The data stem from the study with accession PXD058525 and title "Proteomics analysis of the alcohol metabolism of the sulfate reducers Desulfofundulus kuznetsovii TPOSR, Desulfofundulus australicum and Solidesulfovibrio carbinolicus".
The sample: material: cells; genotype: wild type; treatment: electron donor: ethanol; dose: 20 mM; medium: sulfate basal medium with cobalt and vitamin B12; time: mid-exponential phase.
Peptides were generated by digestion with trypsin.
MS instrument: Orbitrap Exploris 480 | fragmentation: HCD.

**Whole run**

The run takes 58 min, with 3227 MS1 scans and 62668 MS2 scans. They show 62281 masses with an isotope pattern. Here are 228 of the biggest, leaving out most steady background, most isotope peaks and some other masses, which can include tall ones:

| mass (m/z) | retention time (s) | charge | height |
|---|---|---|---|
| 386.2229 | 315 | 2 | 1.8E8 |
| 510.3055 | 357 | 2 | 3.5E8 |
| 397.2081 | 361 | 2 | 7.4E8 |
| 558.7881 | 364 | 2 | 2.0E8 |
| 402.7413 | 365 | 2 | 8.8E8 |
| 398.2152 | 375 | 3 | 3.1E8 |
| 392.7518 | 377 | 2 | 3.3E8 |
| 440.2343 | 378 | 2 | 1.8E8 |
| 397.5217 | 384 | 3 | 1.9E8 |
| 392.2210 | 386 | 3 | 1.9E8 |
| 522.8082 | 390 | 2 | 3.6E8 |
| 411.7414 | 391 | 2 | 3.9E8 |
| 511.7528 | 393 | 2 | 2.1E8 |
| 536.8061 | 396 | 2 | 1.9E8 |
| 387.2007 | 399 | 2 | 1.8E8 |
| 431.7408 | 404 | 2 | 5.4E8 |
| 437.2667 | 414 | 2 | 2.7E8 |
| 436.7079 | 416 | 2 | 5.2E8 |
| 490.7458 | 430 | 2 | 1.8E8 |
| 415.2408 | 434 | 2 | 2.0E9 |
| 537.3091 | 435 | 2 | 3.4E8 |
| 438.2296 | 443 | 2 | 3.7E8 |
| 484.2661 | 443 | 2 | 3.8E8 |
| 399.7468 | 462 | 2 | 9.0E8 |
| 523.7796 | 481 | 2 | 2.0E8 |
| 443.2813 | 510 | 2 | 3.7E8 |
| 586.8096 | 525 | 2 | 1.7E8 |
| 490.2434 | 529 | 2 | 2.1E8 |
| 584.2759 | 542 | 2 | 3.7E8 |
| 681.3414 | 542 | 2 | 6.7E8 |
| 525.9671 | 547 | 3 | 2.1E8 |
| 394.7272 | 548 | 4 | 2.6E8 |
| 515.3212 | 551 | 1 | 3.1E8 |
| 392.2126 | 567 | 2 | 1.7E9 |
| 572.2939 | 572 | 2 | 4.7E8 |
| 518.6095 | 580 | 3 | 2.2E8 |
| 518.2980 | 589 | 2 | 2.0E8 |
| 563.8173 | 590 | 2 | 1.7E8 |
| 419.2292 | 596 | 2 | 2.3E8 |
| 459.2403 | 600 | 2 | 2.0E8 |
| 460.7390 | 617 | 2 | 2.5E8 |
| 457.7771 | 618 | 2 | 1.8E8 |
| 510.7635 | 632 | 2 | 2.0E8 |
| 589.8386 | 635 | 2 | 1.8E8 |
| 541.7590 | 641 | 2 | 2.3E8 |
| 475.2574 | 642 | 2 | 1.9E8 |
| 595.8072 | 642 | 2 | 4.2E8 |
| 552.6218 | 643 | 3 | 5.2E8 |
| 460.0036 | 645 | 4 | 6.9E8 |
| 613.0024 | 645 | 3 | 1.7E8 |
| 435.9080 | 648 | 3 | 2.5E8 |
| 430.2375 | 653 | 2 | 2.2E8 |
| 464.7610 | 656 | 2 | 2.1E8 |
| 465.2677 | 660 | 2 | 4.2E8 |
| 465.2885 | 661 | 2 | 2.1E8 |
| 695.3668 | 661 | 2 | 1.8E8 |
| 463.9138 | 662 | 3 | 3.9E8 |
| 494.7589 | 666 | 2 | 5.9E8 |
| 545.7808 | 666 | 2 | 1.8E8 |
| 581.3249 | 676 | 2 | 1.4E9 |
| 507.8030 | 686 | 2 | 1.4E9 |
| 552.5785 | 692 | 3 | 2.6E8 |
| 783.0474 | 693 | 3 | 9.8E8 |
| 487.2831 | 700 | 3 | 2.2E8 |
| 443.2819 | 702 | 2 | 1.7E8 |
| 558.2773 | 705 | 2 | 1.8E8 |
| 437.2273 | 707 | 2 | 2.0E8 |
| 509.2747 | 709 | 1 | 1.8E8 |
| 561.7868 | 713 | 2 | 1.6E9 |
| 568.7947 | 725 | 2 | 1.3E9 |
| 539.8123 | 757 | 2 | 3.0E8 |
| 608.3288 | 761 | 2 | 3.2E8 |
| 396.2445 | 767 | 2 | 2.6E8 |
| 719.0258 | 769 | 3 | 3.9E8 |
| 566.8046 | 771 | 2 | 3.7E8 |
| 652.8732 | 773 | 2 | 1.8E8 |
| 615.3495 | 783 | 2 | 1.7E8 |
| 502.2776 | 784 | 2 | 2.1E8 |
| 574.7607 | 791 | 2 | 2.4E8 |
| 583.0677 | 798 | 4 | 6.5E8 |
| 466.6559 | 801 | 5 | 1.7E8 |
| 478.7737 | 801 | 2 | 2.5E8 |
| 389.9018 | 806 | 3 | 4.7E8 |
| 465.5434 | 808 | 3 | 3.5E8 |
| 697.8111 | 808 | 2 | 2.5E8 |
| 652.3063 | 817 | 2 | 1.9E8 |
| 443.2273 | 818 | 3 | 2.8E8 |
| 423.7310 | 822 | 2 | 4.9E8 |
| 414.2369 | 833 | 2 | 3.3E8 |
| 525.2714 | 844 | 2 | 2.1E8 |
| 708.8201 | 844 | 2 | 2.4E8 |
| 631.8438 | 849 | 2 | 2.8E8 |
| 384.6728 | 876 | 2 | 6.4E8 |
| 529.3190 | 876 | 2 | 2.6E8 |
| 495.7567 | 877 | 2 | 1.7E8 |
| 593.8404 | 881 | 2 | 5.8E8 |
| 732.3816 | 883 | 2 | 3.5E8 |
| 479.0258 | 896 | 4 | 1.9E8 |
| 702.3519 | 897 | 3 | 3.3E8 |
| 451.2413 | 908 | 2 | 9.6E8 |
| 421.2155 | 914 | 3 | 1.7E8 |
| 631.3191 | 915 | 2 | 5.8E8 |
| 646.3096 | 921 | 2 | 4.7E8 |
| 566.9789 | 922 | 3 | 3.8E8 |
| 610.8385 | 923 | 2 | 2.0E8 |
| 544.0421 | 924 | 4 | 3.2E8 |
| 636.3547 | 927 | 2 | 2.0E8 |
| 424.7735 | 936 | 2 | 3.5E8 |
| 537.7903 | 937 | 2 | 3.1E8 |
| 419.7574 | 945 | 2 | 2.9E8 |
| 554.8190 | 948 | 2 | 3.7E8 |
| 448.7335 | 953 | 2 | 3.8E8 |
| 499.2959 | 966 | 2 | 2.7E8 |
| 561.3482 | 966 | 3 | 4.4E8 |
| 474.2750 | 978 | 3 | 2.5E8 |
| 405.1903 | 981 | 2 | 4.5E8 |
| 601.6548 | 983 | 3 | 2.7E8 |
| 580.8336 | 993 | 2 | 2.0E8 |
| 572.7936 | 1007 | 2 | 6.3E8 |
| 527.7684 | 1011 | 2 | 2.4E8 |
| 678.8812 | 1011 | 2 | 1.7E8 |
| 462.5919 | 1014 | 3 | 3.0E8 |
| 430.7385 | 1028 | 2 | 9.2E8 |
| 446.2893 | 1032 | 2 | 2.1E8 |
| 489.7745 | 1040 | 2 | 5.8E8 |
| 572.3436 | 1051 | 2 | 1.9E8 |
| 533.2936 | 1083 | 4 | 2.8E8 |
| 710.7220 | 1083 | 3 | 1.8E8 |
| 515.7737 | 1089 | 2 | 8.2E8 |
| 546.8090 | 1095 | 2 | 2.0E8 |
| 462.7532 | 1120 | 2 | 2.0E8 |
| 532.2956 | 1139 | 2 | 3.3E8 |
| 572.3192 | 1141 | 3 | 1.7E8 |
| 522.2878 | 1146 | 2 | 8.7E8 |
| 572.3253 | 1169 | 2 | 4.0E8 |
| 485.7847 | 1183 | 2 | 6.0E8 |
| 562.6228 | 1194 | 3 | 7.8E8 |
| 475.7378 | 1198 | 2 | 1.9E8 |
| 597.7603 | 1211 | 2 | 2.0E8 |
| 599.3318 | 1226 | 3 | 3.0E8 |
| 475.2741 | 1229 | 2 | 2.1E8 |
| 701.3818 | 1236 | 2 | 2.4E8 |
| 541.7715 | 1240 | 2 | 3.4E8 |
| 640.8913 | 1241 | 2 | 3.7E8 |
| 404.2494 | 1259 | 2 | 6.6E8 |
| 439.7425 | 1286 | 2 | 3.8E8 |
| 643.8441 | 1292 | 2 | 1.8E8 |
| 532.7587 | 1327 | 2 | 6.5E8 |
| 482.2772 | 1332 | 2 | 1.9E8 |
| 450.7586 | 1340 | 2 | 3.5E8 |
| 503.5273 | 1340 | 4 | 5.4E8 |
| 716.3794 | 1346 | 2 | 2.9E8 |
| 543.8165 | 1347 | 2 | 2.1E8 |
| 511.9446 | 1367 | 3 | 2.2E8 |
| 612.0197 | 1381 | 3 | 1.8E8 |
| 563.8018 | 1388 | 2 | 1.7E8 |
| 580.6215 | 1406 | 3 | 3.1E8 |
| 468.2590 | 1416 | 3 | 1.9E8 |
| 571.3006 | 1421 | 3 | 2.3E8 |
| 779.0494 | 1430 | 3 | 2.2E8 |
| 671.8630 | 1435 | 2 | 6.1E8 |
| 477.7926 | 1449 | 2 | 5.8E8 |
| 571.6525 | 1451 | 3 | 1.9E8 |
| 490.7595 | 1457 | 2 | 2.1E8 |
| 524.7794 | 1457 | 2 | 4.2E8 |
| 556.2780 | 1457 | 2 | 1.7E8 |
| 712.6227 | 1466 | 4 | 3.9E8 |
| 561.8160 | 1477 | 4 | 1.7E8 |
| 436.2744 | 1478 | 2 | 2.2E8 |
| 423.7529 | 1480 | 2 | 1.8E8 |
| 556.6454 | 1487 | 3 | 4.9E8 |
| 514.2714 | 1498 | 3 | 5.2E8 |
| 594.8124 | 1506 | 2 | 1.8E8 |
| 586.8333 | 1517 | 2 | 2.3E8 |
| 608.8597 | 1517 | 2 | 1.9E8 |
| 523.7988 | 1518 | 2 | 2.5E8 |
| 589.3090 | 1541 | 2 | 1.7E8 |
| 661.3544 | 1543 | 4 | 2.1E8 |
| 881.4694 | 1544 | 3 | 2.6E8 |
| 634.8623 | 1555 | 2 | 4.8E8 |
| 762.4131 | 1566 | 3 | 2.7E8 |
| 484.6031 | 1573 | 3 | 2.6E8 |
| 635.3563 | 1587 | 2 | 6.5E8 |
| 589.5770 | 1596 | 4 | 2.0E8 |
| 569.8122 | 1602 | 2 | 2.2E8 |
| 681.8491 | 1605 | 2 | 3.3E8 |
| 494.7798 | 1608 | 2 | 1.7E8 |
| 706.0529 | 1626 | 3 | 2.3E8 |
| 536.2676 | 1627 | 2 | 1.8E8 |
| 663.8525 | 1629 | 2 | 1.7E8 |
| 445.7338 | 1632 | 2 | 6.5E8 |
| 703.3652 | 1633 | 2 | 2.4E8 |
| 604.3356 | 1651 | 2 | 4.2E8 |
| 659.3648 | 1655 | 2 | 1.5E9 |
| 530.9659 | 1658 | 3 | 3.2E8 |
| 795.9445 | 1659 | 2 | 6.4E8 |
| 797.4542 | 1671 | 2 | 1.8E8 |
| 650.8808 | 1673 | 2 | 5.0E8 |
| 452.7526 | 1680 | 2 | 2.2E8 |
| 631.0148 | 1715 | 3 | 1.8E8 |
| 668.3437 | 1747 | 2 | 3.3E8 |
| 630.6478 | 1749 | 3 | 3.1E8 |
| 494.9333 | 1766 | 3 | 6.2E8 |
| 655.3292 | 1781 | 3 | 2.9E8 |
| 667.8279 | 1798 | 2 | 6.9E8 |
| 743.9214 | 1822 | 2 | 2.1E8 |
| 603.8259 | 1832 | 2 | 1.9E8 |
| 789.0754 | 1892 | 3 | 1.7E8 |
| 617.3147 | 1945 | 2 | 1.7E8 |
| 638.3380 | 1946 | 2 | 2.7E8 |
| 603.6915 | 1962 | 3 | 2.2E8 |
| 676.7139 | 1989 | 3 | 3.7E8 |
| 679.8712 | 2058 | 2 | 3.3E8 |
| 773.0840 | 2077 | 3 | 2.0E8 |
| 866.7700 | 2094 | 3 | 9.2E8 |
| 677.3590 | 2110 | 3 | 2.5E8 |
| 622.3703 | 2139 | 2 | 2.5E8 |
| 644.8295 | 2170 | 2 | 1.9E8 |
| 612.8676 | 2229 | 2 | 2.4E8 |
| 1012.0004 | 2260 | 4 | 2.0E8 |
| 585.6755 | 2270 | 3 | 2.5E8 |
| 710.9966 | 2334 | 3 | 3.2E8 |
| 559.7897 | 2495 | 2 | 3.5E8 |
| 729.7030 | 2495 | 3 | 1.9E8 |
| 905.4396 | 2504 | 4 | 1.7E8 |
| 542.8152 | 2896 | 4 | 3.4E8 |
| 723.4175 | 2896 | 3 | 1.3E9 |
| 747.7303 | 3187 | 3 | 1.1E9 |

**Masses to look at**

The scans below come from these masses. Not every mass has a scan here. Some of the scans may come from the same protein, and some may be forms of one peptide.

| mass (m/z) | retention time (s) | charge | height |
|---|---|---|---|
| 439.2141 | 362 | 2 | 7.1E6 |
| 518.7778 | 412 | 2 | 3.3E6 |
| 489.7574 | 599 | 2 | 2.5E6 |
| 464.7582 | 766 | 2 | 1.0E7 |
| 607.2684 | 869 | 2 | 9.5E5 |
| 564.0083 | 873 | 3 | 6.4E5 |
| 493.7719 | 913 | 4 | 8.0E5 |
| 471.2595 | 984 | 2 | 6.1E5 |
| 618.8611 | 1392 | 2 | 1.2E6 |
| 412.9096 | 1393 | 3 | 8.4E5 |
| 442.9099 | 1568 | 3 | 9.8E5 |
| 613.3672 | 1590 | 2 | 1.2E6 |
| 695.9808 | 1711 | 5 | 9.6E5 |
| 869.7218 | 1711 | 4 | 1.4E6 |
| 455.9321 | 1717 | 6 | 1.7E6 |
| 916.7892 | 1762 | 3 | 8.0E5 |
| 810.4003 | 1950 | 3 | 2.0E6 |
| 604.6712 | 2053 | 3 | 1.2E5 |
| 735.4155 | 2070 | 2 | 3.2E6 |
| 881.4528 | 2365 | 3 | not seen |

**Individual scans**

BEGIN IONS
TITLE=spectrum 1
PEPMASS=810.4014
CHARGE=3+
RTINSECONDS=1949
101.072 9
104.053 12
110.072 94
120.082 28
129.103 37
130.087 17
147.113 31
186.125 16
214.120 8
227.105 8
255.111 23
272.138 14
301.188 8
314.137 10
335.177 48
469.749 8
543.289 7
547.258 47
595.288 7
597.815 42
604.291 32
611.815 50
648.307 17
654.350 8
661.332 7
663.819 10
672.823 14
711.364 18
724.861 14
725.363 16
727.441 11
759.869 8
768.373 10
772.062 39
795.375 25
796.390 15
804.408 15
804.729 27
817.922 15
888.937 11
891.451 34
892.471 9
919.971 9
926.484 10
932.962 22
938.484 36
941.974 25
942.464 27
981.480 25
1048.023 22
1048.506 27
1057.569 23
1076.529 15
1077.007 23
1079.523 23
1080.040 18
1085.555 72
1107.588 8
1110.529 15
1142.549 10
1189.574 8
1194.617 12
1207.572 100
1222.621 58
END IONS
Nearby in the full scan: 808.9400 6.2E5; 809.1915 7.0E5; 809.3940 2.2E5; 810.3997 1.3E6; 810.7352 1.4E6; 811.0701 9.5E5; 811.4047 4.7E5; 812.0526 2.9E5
Peptide matches:
- DRPWVGVQFHPESVFTPDGMK | firm, 99%
Protein: Type 1 glutamine amidotransferase (C3Y92_17750, A0A4P6I4Q5, Solidesulfovibrio carbinolicus)
Assigned peaks: 101.072: immonium Q | 104.053: immonium M | 110.072: immonium H | 120.082: immonium F | 129.103: y1-H2O | 130.087: y1-NH3 | 147.113: y1 | 227.105: internal PE | 255.111: b2-NH3 | 272.138: b2 | 314.137: internal PES | 335.177: y3 | 469.749: b8++ | 543.289: b9++ | 547.258: y5 | 595.288: y11-H2O++ | 604.291: y11++ | 611.815: b10++ | 648.307: y6 | 654.350: b5 | 663.819: y12-H2O++ | 672.823: y12++ | 711.364: b6 | 724.861: b12++ | 725.363: b12++ 13C | 759.869: b13-NH3++ | 768.373: b13++ | 772.062: y20+++ | 795.375: y7 | 804.408: prec-H2O+++ | 804.729: prec-NH3+++ | 817.922: b14++ | 891.451: b15++ | 932.962: b16-H2O++ | 938.484: b8 | 941.974: b16++ | 981.480: y9 | 1048.023: b18++ | 1057.569: a9 | 1076.529: b19++ | 1079.523: y19++ | 1085.555: b9 | 1110.529: y10 | 1189.574: y11-H2O | 1207.572: y11 | 1222.621: b10

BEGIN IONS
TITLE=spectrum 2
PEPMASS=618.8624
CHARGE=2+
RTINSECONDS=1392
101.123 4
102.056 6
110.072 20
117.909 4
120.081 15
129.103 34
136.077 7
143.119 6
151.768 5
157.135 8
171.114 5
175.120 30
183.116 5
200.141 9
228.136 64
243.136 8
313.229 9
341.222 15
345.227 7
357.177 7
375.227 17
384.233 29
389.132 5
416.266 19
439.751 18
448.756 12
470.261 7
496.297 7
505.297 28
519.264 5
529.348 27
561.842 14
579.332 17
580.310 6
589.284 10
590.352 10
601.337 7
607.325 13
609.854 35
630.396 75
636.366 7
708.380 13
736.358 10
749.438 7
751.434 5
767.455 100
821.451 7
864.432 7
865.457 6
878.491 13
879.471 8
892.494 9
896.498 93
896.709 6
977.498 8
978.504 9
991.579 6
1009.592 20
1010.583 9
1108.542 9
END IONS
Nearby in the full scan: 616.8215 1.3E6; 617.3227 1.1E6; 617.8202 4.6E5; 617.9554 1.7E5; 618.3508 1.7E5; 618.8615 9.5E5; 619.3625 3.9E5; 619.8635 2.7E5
Peptide matches:
- GGLLEHTLAVAR | firm, 99%
Protein: DNA-binding protein (C3Y92_02770, A0A4P6HY45, Solidesulfovibrio carbinolicus)
Assigned peaks: 102.056: immonium E | 110.072: immonium H | 143.119: internal GL-CO | 171.114: internal GL | 175.120: y1 | 200.141: a3 | 228.136: b3 | 243.136: internal LE | 341.222: b4 | 345.227: y3 | 375.227: y7-H2O++ | 384.233: y7++ | 416.266: y4 | 439.751: y8-H2O++ | 448.756: y8++ | 470.261: b5 | 496.297: y9-H2O++ | 505.297: y9++ | 529.348: y5 | 561.842: y10++ | 579.332: a6 | 590.352: y11++ | 607.325: b6 | 609.854: prec-H2O++ | 630.396: y6 | 708.380: b7 | 749.438: y7-H2O | 767.455: y7 | 821.451: b8 | 878.491: y8-H2O | 879.471: y8-NH3 | 892.494: b9 | 896.498: y8 | 991.579: y9-H2O | 1009.592: y9

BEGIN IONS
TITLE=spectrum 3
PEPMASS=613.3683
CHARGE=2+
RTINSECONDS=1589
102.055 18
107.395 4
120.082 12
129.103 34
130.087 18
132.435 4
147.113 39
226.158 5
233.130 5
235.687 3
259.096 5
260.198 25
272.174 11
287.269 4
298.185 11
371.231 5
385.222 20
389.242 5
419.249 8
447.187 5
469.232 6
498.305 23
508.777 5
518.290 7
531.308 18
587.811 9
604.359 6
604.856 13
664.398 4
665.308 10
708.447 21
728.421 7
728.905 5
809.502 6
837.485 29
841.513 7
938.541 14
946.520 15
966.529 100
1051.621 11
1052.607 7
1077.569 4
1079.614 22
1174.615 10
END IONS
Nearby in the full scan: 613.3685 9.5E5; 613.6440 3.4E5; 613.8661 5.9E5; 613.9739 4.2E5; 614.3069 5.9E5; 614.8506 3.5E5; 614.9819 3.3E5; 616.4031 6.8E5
Peptide matches:
- RLDIPLEEIK | firm, 99%
Protein: Molybdopterin synthase sulfur carrier subunit (C3Y92_12145, A0A4P6I282, Solidesulfovibrio carbinolicus)
Assigned peaks: 102.055: immonium E | 129.103: y1-H2O | 130.087: y1-NH3 | 147.113: y1 | 259.096: internal EE | 260.198: y2 | 298.185: b5++ | 371.231: y3-H2O | 385.222: b3 | 389.242: y3 | 419.249: b7++ | 469.232: internal PLEE | 498.305: b4 | 518.290: y4 | 531.308: b9-H2O++ | 604.359: prec-H2O++ | 604.856: prec-NH3++ | 708.447: b6 | 728.421: y6 | 837.485: b7 | 841.513: y7 | 938.541: a8 | 966.529: b8 | 1051.621: y9-H2O | 1052.607: y9-NH3 | 1079.614: b9

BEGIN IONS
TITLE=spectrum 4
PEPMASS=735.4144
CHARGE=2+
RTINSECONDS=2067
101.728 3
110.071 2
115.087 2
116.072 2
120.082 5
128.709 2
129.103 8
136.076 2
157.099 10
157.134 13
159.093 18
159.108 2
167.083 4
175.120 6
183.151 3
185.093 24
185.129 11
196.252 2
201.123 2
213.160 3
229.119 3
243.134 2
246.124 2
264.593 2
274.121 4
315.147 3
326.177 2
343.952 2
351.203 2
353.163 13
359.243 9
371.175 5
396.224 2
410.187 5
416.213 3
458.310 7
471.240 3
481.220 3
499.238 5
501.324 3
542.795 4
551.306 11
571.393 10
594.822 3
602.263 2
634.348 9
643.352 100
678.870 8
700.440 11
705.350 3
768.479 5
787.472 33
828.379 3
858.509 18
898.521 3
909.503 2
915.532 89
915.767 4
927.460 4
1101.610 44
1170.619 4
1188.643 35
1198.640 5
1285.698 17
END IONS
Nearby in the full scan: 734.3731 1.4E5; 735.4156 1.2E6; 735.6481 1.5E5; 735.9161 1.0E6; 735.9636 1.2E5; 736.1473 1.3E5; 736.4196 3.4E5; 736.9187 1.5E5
Peptide matches:
- LAPSWGASELVALR | firm, 99%
Protein: YkuD domain-containing protein (C3Y92_09705, A0A4P6HJU0, Solidesulfovibrio carbinolicus)
Assigned peaks: 157.099: internal PS-CO | 157.134: a2 | 159.093: immonium W | 167.083: internal PS-H2O | 175.120: y1 | 185.093: internal PS | 185.129: b2 | 213.160: internal LV | 243.134: internal EL | 246.124: internal SW-CO | 274.121: internal SW | 315.147: internal WGA | 351.203: b4-H2O | 353.163: internal PSW-H2O | 359.243: y3 | 371.175: internal PSW | 458.310: y4 | 542.795: y10-NH3++ | 551.306: y10++ | 571.393: y5 | 594.822: y11++ | 634.348: y12-H2O++ | 643.352: y12++ | 678.870: y13++ | 700.440: y6 | 787.472: y7 | 858.509: y8 | 915.532: y9 | 1101.610: y10 | 1188.643: y11 | 1285.698: y12

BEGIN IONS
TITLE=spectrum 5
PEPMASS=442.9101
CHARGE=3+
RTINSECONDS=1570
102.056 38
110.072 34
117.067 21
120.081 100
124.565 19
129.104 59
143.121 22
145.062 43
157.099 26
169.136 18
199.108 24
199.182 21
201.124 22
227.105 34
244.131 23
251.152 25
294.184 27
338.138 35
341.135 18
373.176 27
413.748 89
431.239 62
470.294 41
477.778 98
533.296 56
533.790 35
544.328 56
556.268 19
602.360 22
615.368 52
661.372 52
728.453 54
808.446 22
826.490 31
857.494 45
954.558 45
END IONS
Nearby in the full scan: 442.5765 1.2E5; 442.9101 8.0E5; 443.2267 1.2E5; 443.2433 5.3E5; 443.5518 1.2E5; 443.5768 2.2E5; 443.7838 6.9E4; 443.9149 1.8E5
Peptide matches:
- SGVEPELALHFK | firm, 99%
Protein: DNA-binding protein (C3Y92_02770, A0A4P6HY45, Solidesulfovibrio carbinolicus)
Assigned peaks: 102.056: immonium E | 110.072: immonium H | 117.067: a2 | 120.081: immonium F | 129.104: y1-H2O | 145.062: b2 | 157.099: internal GV | 199.108: internal EP-CO | 227.105: internal EP | 244.131: b3 | 251.152: internal LH | 294.184: y2 | 373.176: b4 | 477.778: y8++ | 533.296: y9-H2O++ | 533.790: y9-NH3++ | 544.328: y4 | 615.368: y5 | 661.372: internal PELALH | 728.453: y6 | 857.494: y7 | 954.558: y8

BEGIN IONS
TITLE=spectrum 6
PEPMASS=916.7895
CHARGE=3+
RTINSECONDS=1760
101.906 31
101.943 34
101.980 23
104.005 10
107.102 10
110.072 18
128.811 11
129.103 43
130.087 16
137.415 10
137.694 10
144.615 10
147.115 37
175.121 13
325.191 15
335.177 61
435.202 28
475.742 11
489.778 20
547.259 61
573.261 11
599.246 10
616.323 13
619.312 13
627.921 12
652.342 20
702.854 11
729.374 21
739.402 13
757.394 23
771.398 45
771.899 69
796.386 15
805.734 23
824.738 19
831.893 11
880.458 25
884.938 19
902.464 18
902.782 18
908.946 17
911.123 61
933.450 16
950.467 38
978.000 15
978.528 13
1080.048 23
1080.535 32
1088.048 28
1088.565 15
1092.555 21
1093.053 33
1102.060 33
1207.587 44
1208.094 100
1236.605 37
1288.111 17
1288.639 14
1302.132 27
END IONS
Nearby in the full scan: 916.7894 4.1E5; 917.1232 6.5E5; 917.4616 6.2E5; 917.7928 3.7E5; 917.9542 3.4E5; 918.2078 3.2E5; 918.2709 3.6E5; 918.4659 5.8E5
Relative to scan 1, the neutral mass is about 319.16 Da heavier. The peaks in common include scan 1's y1, y3, y5 and y11. Shifted by that mass, divided by the ion's charge: that scan's b10++ to 771.398 (b12++ here).
Peptide matches:
- YRDRPWVGVQFHPESVFTPDGMK | good, 90%
Protein: Type 1 glutamine amidotransferase (C3Y92_17750, A0A4P6I4Q5, Solidesulfovibrio carbinolicus)
Assigned peaks: 110.072: immonium H | 129.103: y1-H2O | 130.087: y1-NH3 | 147.115: y1 | 335.177: y3 | 435.202: b3 | 547.259: y5 | 771.398: b12++ | 771.899: b12++ 13C | 911.123: prec-NH3+++ | 1092.555: b18-H2O++ | 1093.053: b18-NH3++ | 1207.587: y11

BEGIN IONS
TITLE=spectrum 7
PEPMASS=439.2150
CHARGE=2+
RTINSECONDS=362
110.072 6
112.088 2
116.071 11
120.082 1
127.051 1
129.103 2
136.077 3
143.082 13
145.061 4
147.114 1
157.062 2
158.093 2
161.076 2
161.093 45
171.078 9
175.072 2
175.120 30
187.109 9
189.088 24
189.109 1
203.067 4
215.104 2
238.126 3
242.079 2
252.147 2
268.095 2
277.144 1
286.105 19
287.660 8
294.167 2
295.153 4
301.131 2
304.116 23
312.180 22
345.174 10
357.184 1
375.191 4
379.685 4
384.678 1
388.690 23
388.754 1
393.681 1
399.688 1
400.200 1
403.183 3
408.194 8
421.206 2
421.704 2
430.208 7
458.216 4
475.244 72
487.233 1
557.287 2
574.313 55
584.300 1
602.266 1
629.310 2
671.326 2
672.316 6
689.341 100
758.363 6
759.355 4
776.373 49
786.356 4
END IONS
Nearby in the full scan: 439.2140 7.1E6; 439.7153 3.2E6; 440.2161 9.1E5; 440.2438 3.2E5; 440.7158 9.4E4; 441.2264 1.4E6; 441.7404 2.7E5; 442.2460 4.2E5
Peptide matches:
- TSDVYHR | firm, 99%
Protein: Type 1 glutamine amidotransferase (C3Y92_17750, A0A4P6I4Q5, Solidesulfovibrio carbinolicus)
Assigned peaks: 110.072: immonium H | 112.088: immonium R-NH3 | 136.077: immonium Y | 158.093: y1-NH3 | 161.093: a2 | 171.078: b2-H2O | 175.072: internal SD-CO | 175.120: y1 | 187.109: internal DV-CO | 189.088: b2 | 203.067: internal SD | 215.104: internal DV | 286.105: b3-H2O | 287.660: y4++ | 294.167: y2-H2O | 295.153: y2-NH3 | 301.131: internal YH | 304.116: b3 | 312.180: y2 | 345.174: y5++ | 375.191: a4 | 379.685: y6-H2O++ | 388.690: y6++ | 400.200: internal VYH | 403.183: b4 | 430.208: prec-H2O++ | 458.216: y3-NH3 | 475.244: y3 | 557.287: y4-NH3 | 574.313: y4 | 671.326: y5-H2O | 672.316: y5-NH3 | 689.341: y5 | 758.363: y6-H2O | 776.373: y6

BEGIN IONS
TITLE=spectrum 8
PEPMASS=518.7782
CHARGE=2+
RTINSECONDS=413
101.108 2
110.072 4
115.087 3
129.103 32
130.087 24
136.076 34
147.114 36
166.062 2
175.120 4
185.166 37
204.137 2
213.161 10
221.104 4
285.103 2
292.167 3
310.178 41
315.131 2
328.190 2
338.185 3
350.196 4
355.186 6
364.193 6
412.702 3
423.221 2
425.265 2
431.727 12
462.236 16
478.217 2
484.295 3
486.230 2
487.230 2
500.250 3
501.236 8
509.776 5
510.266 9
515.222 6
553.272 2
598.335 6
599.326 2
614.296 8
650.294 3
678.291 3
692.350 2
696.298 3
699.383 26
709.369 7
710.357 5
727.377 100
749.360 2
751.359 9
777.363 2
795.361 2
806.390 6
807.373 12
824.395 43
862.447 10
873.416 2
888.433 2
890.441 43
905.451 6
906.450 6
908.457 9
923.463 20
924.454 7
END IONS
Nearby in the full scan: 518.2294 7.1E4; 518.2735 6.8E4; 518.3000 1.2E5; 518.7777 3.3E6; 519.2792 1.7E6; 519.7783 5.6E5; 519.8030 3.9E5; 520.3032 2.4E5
Peptide matches:
- LVDRNEYK | firm, 99%
Protein: Glutamine-dependent NAD(+) synthetase (nadE, A0A4P6HKA6, Solidesulfovibrio carbinolicus)
Assigned peaks: 101.108: immonium K | 129.103: y1-H2O | 130.087: y1-NH3 | 136.076: immonium Y | 147.114: y1 | 185.166: a2 | 213.161: b2 | 292.167: y2-H2O | 310.178: y2 | 328.190: b3 | 355.186: y5++ | 364.193: b6++ | 412.702: y6++ | 462.236: y7++ | 484.295: b4 | 509.776: prec-H2O++ | 510.266: prec-NH3++ | 515.222: internal DRNE | 598.335: b5 | 699.383: a6 | 709.369: y5 | 710.357: b6-NH3 | 727.377: b6 | 806.390: y6-H2O | 807.373: y6-NH3 | 824.395: y6 | 862.447: a7 | 873.416: b7-NH3 | 890.441: b7 | 905.451: y7-H2O | 923.463: y7

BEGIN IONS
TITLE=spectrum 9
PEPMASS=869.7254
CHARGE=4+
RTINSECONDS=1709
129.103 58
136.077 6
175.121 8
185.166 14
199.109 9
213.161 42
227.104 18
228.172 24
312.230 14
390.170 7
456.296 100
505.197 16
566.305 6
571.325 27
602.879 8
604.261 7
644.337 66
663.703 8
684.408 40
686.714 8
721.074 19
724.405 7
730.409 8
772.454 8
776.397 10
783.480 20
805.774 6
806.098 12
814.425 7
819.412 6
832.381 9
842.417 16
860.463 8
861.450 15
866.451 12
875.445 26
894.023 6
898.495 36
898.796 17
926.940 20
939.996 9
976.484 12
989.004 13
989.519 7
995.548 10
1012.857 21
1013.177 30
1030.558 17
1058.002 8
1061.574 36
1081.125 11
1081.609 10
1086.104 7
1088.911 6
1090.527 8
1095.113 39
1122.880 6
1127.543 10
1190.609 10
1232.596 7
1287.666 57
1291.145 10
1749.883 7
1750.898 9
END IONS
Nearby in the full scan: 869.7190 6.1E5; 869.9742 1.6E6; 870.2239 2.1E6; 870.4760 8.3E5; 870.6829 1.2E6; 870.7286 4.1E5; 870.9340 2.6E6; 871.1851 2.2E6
Peptide matches:
- VLVKPPTAELRPNQKDSDSLPEYDVLDPALR | firm, 99%
Protein: Glutamine-dependent NAD(+) synthetase (nadE, A0A4P6HKA6, Solidesulfovibrio carbinolicus)
Assigned peaks: 136.077: immonium Y | 175.121: y1 | 185.166: a2 | 199.109: internal PT | 213.161: b2 | 227.104: internal PE | 228.172: internal VK | 312.230: b3 | 390.170: internal PEY | 456.296: y4 | 505.197: internal PEYD | 571.325: y5 | 602.879: b11++ | 644.337: y11++ | 663.703: b18+++ | 684.408: y6 | 730.409: b20+++ | 772.454: b14++ | 783.480: y7 | 805.774: b22+++ | 894.023: b16++ | 898.495: y8 | 1012.857: y27+++ | 1061.574: y9 | 1086.104: b20-H2O++ | 1095.113: b20++ | 1190.609: y10 | 1287.666: y11

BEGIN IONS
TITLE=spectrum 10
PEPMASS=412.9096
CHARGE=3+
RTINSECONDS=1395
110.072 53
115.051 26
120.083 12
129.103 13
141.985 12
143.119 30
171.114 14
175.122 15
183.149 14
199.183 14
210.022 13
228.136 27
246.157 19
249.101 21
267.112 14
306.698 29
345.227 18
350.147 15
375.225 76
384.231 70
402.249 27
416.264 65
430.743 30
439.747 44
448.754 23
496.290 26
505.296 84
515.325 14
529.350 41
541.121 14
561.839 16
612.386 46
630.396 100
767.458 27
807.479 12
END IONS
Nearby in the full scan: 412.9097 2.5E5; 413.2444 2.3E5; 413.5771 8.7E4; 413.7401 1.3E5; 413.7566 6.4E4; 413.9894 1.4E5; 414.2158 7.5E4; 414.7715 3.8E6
The same neutral mass as scan 2, at another charge and at about the same time. Recurring here: scan 2's y4, y5, y6, y7, y7++, y8++, y9++ and y10++.
Peptide matches:
- GGLLEHTLAVAR | firm, 99%
Protein: DNA-binding protein (C3Y92_02770, A0A4P6HY45, Solidesulfovibrio carbinolicus)
Assigned peaks: 110.072: immonium H | 115.051: b2 | 143.119: internal GL-CO | 171.114: internal GL | 175.122: y1 | 228.136: b3 | 246.157: y2 | 249.101: internal EH-H2O | 267.112: internal EH | 306.698: y6-H2O++ | 345.227: y3 | 375.225: y7-H2O++ | 384.231: y7++ | 416.264: y4 | 439.747: y8-H2O++ | 448.754: y8++ | 496.290: b10++ | 505.296: y9++ | 529.350: y5 | 561.839: y10++ | 612.386: y6-H2O | 630.396: y6 | 767.458: y7

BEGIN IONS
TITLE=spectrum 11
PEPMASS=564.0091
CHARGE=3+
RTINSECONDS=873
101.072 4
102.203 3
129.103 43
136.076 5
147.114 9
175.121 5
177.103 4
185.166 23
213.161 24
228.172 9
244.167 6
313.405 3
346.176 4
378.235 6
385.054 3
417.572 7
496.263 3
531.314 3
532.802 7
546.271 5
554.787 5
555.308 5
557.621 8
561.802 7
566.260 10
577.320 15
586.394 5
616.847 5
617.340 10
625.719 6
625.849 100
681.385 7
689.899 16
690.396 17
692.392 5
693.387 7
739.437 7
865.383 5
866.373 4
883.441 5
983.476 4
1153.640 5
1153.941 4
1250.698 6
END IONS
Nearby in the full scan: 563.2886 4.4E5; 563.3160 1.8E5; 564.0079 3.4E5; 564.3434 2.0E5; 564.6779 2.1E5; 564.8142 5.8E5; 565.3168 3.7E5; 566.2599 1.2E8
Peptide matches:
- VLVKPPTAELRPNQK | good, 90%
Protein: Glutamine-dependent NAD(+) synthetase (nadE, A0A4P6HKA6, Solidesulfovibrio carbinolicus)
Assigned peaks: 101.072: immonium Q | 129.103: y1-H2O | 147.114: y1 | 185.166: a2 | 213.161: b2 | 228.172: internal VK | 378.235: y6++ | 496.263: internal RPNQ | 577.320: y10++ | 616.847: y11-H2O++ | 617.340: y11-NH3++ | 625.849: y11++ | 681.385: y12-NH3++ | 689.899: y12++ | 690.396: y12++ 13C | 739.437: y13++ | 1153.640: y10 | 1250.698: y11

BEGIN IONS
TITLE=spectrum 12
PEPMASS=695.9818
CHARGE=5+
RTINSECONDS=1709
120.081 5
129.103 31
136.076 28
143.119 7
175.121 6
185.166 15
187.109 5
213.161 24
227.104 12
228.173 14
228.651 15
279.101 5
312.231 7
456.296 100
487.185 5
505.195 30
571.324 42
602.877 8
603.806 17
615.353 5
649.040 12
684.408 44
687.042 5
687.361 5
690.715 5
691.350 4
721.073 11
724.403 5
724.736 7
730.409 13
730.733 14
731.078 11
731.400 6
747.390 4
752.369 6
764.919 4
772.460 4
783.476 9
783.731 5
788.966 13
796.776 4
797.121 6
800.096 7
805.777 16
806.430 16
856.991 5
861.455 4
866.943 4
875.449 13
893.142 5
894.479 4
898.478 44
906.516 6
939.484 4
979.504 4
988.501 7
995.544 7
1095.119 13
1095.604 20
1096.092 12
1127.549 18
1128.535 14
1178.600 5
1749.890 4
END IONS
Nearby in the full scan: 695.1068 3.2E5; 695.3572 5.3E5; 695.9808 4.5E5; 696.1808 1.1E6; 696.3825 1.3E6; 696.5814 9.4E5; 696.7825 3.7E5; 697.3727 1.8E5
The same neutral mass as scan 9, at another charge and at about the same time. Shared peaks include scan 9's b20++, b20+++, b22+++, y1, y4, y5, y6 and y7.
Peptide matches:
- VLVKPPTAELRPNQKDSDSLPEYDVLDPALR | good, 90%
Protein: Glutamine-dependent NAD(+) synthetase (nadE, A0A4P6HKA6, Solidesulfovibrio carbinolicus)
Assigned peaks: 136.076: immonium Y | 175.121: y1 | 185.166: a2 | 213.161: b2 | 227.104: internal PE | 228.173: internal VK | 228.651: y4++ | 279.101: internal YD | 312.231: b3 | 456.296: y4 | 505.195: internal PEYD | 571.324: y5 | 602.877: b11++ | 684.408: y6 | 730.409: b20+++ | 772.460: b14++ | 783.476: y7 | 805.777: b22+++ | 898.478: b24+++ | 1095.119: b20++ | 1127.549: y20-H2O++

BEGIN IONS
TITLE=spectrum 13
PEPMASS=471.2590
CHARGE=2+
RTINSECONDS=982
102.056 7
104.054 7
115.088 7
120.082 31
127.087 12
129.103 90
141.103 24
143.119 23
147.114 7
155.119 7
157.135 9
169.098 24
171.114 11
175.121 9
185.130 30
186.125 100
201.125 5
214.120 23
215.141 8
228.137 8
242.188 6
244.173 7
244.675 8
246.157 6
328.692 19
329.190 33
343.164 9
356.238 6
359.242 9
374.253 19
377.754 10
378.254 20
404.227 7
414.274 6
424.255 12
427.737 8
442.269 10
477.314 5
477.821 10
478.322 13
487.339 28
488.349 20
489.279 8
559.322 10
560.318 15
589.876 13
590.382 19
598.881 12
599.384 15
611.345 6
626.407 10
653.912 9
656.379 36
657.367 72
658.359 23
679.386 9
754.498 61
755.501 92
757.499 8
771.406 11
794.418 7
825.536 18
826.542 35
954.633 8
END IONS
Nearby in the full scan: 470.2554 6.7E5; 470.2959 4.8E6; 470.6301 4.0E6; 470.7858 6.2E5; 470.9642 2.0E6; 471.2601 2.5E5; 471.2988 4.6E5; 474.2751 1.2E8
Peptide matches:
- GLDPAVVDR | good, 90%
Protein: Glutamine-dependent NAD(+) synthetase (nadE, A0A4P6HKA6, Solidesulfovibrio carbinolicus)
Assigned peaks: 143.119: a2 | 171.114: b2 | 175.121: y1 | 328.692: y6++ | 559.322: y5 | 656.379: y6 | 771.406: y7
Likely also present: NVEIKAPGIIARK (3+), giving 147.114: y1 | 214.120: b2 | 343.164: b3 | 374.253: y3 | 487.339: y4 | 754.498: y7 | 825.536: y8

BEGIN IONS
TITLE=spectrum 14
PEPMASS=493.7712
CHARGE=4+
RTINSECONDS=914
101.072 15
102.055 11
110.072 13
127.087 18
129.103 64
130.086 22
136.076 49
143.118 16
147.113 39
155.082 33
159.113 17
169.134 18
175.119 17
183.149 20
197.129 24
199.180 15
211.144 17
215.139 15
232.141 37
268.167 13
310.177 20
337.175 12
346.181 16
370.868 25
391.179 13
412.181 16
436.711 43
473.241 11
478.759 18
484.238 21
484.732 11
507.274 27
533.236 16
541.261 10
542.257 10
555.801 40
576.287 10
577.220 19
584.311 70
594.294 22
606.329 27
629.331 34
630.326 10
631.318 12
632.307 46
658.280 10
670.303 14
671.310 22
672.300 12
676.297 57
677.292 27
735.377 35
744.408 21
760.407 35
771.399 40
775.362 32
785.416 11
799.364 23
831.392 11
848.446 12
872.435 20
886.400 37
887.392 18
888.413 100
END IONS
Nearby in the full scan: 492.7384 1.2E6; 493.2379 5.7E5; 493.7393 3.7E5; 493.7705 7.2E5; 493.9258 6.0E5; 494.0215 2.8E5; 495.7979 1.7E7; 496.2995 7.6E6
Peptide matches:
- GLHGQTPLGPGPVKVEGDGR isolated at M+1 | firm, 99%
Protein: YkuD domain-containing protein (C3Y92_09705, A0A4P6HJU0, Solidesulfovibrio carbinolicus)
Assigned peaks: 101.072: immonium Q | 102.055: immonium E | 110.072: immonium H | 143.118: a2 | 175.119: y1 | 232.141: y2 | 268.167: internal PLG | 337.175: b7-H2O++ | 346.181: b7++ | 370.868: y11+++ | 478.759: y9++ | 507.274: y10++ | 533.236: y5 | 555.801: y11++ | 576.287: b6-H2O | 584.311: y12++ | 594.294: b6 | 606.329: b13++ | 632.307: y6 | 760.407: y7

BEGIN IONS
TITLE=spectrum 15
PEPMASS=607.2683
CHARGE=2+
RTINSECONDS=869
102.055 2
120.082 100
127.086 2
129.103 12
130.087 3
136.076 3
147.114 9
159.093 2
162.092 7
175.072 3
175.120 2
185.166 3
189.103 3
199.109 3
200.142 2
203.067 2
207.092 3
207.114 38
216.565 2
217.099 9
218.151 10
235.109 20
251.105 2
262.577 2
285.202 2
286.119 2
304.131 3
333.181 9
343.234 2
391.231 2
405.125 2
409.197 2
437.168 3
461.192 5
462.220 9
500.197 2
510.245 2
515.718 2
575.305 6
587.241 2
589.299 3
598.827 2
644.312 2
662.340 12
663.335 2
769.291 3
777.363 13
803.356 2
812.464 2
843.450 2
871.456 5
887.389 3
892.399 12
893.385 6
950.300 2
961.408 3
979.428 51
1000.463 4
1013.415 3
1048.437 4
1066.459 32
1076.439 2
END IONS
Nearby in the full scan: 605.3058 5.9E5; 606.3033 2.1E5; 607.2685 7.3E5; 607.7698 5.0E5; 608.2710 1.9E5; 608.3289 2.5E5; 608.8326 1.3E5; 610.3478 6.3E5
Peptide matches:
- FSSDDSLEDAK | firm, 99%
Protein: Glutamine-dependent NAD(+) synthetase (nadE, A0A4P6HKA6, Solidesulfovibrio carbinolicus)
Assigned peaks: 102.055: immonium E | 120.082: immonium F | 129.103: y1-H2O | 130.087: y1-NH3 | 147.114: y1 | 175.072: internal SS | 200.142: y2-H2O | 203.067: internal SD | 207.114: a2 | 217.099: b2-H2O | 218.151: y2 | 235.109: b2 | 304.131: b3-H2O | 333.181: y3 | 405.125: internal SSDD | 437.168: b4 | 462.220: y4 | 575.305: y5 | 662.340: y6 | 777.363: y7 | 892.399: y8 | 961.408: y9-H2O | 979.428: y9 | 1048.437: y10-H2O | 1066.459: y10

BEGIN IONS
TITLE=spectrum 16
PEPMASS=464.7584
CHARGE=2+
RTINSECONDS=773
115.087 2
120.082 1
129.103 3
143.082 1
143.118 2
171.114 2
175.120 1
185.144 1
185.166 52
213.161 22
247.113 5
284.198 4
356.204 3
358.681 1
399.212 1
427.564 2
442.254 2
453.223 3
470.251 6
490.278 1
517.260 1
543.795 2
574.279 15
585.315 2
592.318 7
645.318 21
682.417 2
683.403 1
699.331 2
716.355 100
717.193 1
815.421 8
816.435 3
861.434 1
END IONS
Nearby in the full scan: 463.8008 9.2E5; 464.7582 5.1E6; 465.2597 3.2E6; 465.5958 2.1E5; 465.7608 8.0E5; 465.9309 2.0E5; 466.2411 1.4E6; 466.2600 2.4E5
Peptide matches: none found

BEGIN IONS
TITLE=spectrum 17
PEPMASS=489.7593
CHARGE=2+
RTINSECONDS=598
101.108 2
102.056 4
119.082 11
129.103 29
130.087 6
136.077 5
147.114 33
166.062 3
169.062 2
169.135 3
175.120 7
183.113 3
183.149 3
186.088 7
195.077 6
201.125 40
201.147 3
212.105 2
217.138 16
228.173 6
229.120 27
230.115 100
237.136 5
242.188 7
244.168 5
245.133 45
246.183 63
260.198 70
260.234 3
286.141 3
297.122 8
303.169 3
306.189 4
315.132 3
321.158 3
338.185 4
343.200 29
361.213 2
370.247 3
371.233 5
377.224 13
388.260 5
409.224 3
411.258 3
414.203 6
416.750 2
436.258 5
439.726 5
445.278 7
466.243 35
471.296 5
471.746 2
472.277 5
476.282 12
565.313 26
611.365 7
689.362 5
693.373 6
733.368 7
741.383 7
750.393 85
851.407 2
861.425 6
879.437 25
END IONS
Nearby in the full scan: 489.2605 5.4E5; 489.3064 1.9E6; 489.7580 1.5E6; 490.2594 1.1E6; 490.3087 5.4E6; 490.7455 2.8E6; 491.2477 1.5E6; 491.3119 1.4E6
Peptide matches:
- VEGQVGAYR | firm, 99%
Protein: DNA-binding protein (C3Y92_02770, A0A4P6HY45, Solidesulfovibrio carbinolicus)
Assigned peaks: 102.056: immonium E | 136.077: immonium Y | 175.120: y1 | 201.125: a2 | 229.120: b2 | 286.141: b3 | 297.122: internal EGQ-H2O | 315.132: internal EGQ | 321.158: y2-NH3 | 338.185: y2 | 409.224: y3 | 414.203: b4 | 466.243: y4 | 565.313: y5 | 693.373: y6 | 733.368: y7-NH3 | 750.393: y7 | 861.425: y8-H2O | 879.437: y8

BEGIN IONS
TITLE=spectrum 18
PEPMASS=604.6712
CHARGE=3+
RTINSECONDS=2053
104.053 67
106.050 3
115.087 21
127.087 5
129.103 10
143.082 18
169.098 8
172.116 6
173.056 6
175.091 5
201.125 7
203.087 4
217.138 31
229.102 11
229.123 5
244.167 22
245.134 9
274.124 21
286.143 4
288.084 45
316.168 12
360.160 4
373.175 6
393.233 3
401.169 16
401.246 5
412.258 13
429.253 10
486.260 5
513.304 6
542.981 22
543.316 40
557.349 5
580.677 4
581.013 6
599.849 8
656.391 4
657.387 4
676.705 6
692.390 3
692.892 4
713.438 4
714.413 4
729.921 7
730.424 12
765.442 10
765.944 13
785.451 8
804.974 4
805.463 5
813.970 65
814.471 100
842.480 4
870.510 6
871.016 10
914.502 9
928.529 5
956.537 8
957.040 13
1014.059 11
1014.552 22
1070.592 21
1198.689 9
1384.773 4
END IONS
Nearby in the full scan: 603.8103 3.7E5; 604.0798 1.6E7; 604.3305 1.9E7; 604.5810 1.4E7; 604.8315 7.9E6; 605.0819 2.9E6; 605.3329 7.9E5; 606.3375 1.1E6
Peptide matches: no reliable match

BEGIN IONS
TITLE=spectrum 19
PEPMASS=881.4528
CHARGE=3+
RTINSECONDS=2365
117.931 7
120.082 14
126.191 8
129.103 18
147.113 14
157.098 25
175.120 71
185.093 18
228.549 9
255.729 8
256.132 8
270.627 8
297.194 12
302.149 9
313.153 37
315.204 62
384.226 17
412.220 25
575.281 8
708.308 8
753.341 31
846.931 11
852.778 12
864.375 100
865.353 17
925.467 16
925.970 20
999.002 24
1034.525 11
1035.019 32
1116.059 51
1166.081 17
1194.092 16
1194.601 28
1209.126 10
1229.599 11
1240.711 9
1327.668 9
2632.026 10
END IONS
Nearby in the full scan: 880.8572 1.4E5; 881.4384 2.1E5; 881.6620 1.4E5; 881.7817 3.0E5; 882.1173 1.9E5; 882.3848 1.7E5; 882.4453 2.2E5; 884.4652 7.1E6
Peptide matches:
- SPAGVYAFGTAFAYRPEDLWQPAK | good, 90%
Protein: YkuD domain-containing protein (C3Y92_09705, A0A4P6HJU0, Solidesulfovibrio carbinolicus)
Assigned peaks: 120.082: immonium F | 129.103: y1-H2O | 147.113: y1 | 157.098: a2 | 185.093: b2 | 256.132: b3 | 297.194: y3-H2O | 313.153: b4 | 315.204: y3 | 384.226: a5 | 412.220: b5 | 575.281: b6 | 925.467: y16++ | 925.970: y16++ 13C | 999.002: y17++ | 1034.525: y18++ | 1116.059: y19++ | 1194.092: y21++ | 1194.601: y21++ 13C | 1229.599: y22++

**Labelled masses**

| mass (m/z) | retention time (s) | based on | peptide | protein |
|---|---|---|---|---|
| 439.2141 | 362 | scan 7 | TSDVYHR | Type 1 glutamine amidotransferase (A0A4P6I4Q5) |
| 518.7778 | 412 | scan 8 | LVDRNEYK | nadE |
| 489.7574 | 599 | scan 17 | VEGQVGAYR | DNA-binding protein (A0A4P6HY45) |
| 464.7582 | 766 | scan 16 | no label | - |
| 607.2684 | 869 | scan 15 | FSSDDSLEDAK | nadE |
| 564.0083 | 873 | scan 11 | VLVKPPTAELRPNQK | nadE |
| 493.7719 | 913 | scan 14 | GLHGQTPLGPGPVKVEGDGR isolated at M+1 | YkuD domain-containing protein (A0A4P6HJU0) |
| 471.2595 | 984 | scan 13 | GLDPAVVDR | nadE |
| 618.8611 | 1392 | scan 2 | GGLLEHTLAVAR | DNA-binding protein (A0A4P6HY45) |
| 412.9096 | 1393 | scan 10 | GGLLEHTLAVAR | DNA-binding protein (A0A4P6HY45) |
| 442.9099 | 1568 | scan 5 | SGVEPELALHFK | DNA-binding protein (A0A4P6HY45) |
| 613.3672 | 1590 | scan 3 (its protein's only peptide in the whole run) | RLDIPLEEIK | Molybdopterin synthase sulfur carrier subunit (A0A4P6I282) (rests on one peptide) |
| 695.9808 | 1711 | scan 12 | VLVKPPTAELRPNQKDSDSLPEYDVLDPALR | nadE |
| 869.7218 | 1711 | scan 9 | VLVKPPTAELRPNQKDSDSLPEYDVLDPALR | nadE |
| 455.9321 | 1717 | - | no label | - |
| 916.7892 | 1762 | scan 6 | YRDRPWVGVQFHPESVFTPDGMK | Type 1 glutamine amidotransferase (A0A4P6I4Q5) |
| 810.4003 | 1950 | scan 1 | DRPWVGVQFHPESVFTPDGMK | Type 1 glutamine amidotransferase (A0A4P6I4Q5) |
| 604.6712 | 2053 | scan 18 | no label | - |
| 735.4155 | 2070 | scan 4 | LAPSWGASELVALR | YkuD domain-containing protein (A0A4P6HJU0) |
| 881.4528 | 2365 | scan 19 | SPAGVYAFGTAFAYRPEDLWQPAK | YkuD domain-containing protein (A0A4P6HJU0) |

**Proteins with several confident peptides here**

- Scans 1, 6 and 7: 3 peptides of Type 1 glutamine amidotransferase (C3Y92_17750, A0A4P6I4Q5, Solidesulfovibrio carbinolicus). These scans cover residues 105-111 and 158-180 of its 190 residues.
- Scans 2, 5, 10 and 17: 3 peptides of DNA-binding protein (C3Y92_02770, A0A4P6HY45, Solidesulfovibrio carbinolicus). These scans cover residues 78-86, 171-182 and 246-257 of its 351 residues.
- Scans 4, 14 and 19: 3 peptides of YkuD domain-containing protein (C3Y92_09705, A0A4P6HJU0, Solidesulfovibrio carbinolicus). These scans cover residues 101-144 and 262-275 of its 280 residues.
- Scans 8, 9, 11, 12, 13 and 15: 5 peptides of Glutamine-dependent NAD(+) synthetase (nadE, A0A4P6HKA6, Solidesulfovibrio carbinolicus). These scans cover residues 354-364, 481-511, 527-535 and 539-546 of its 583 residues.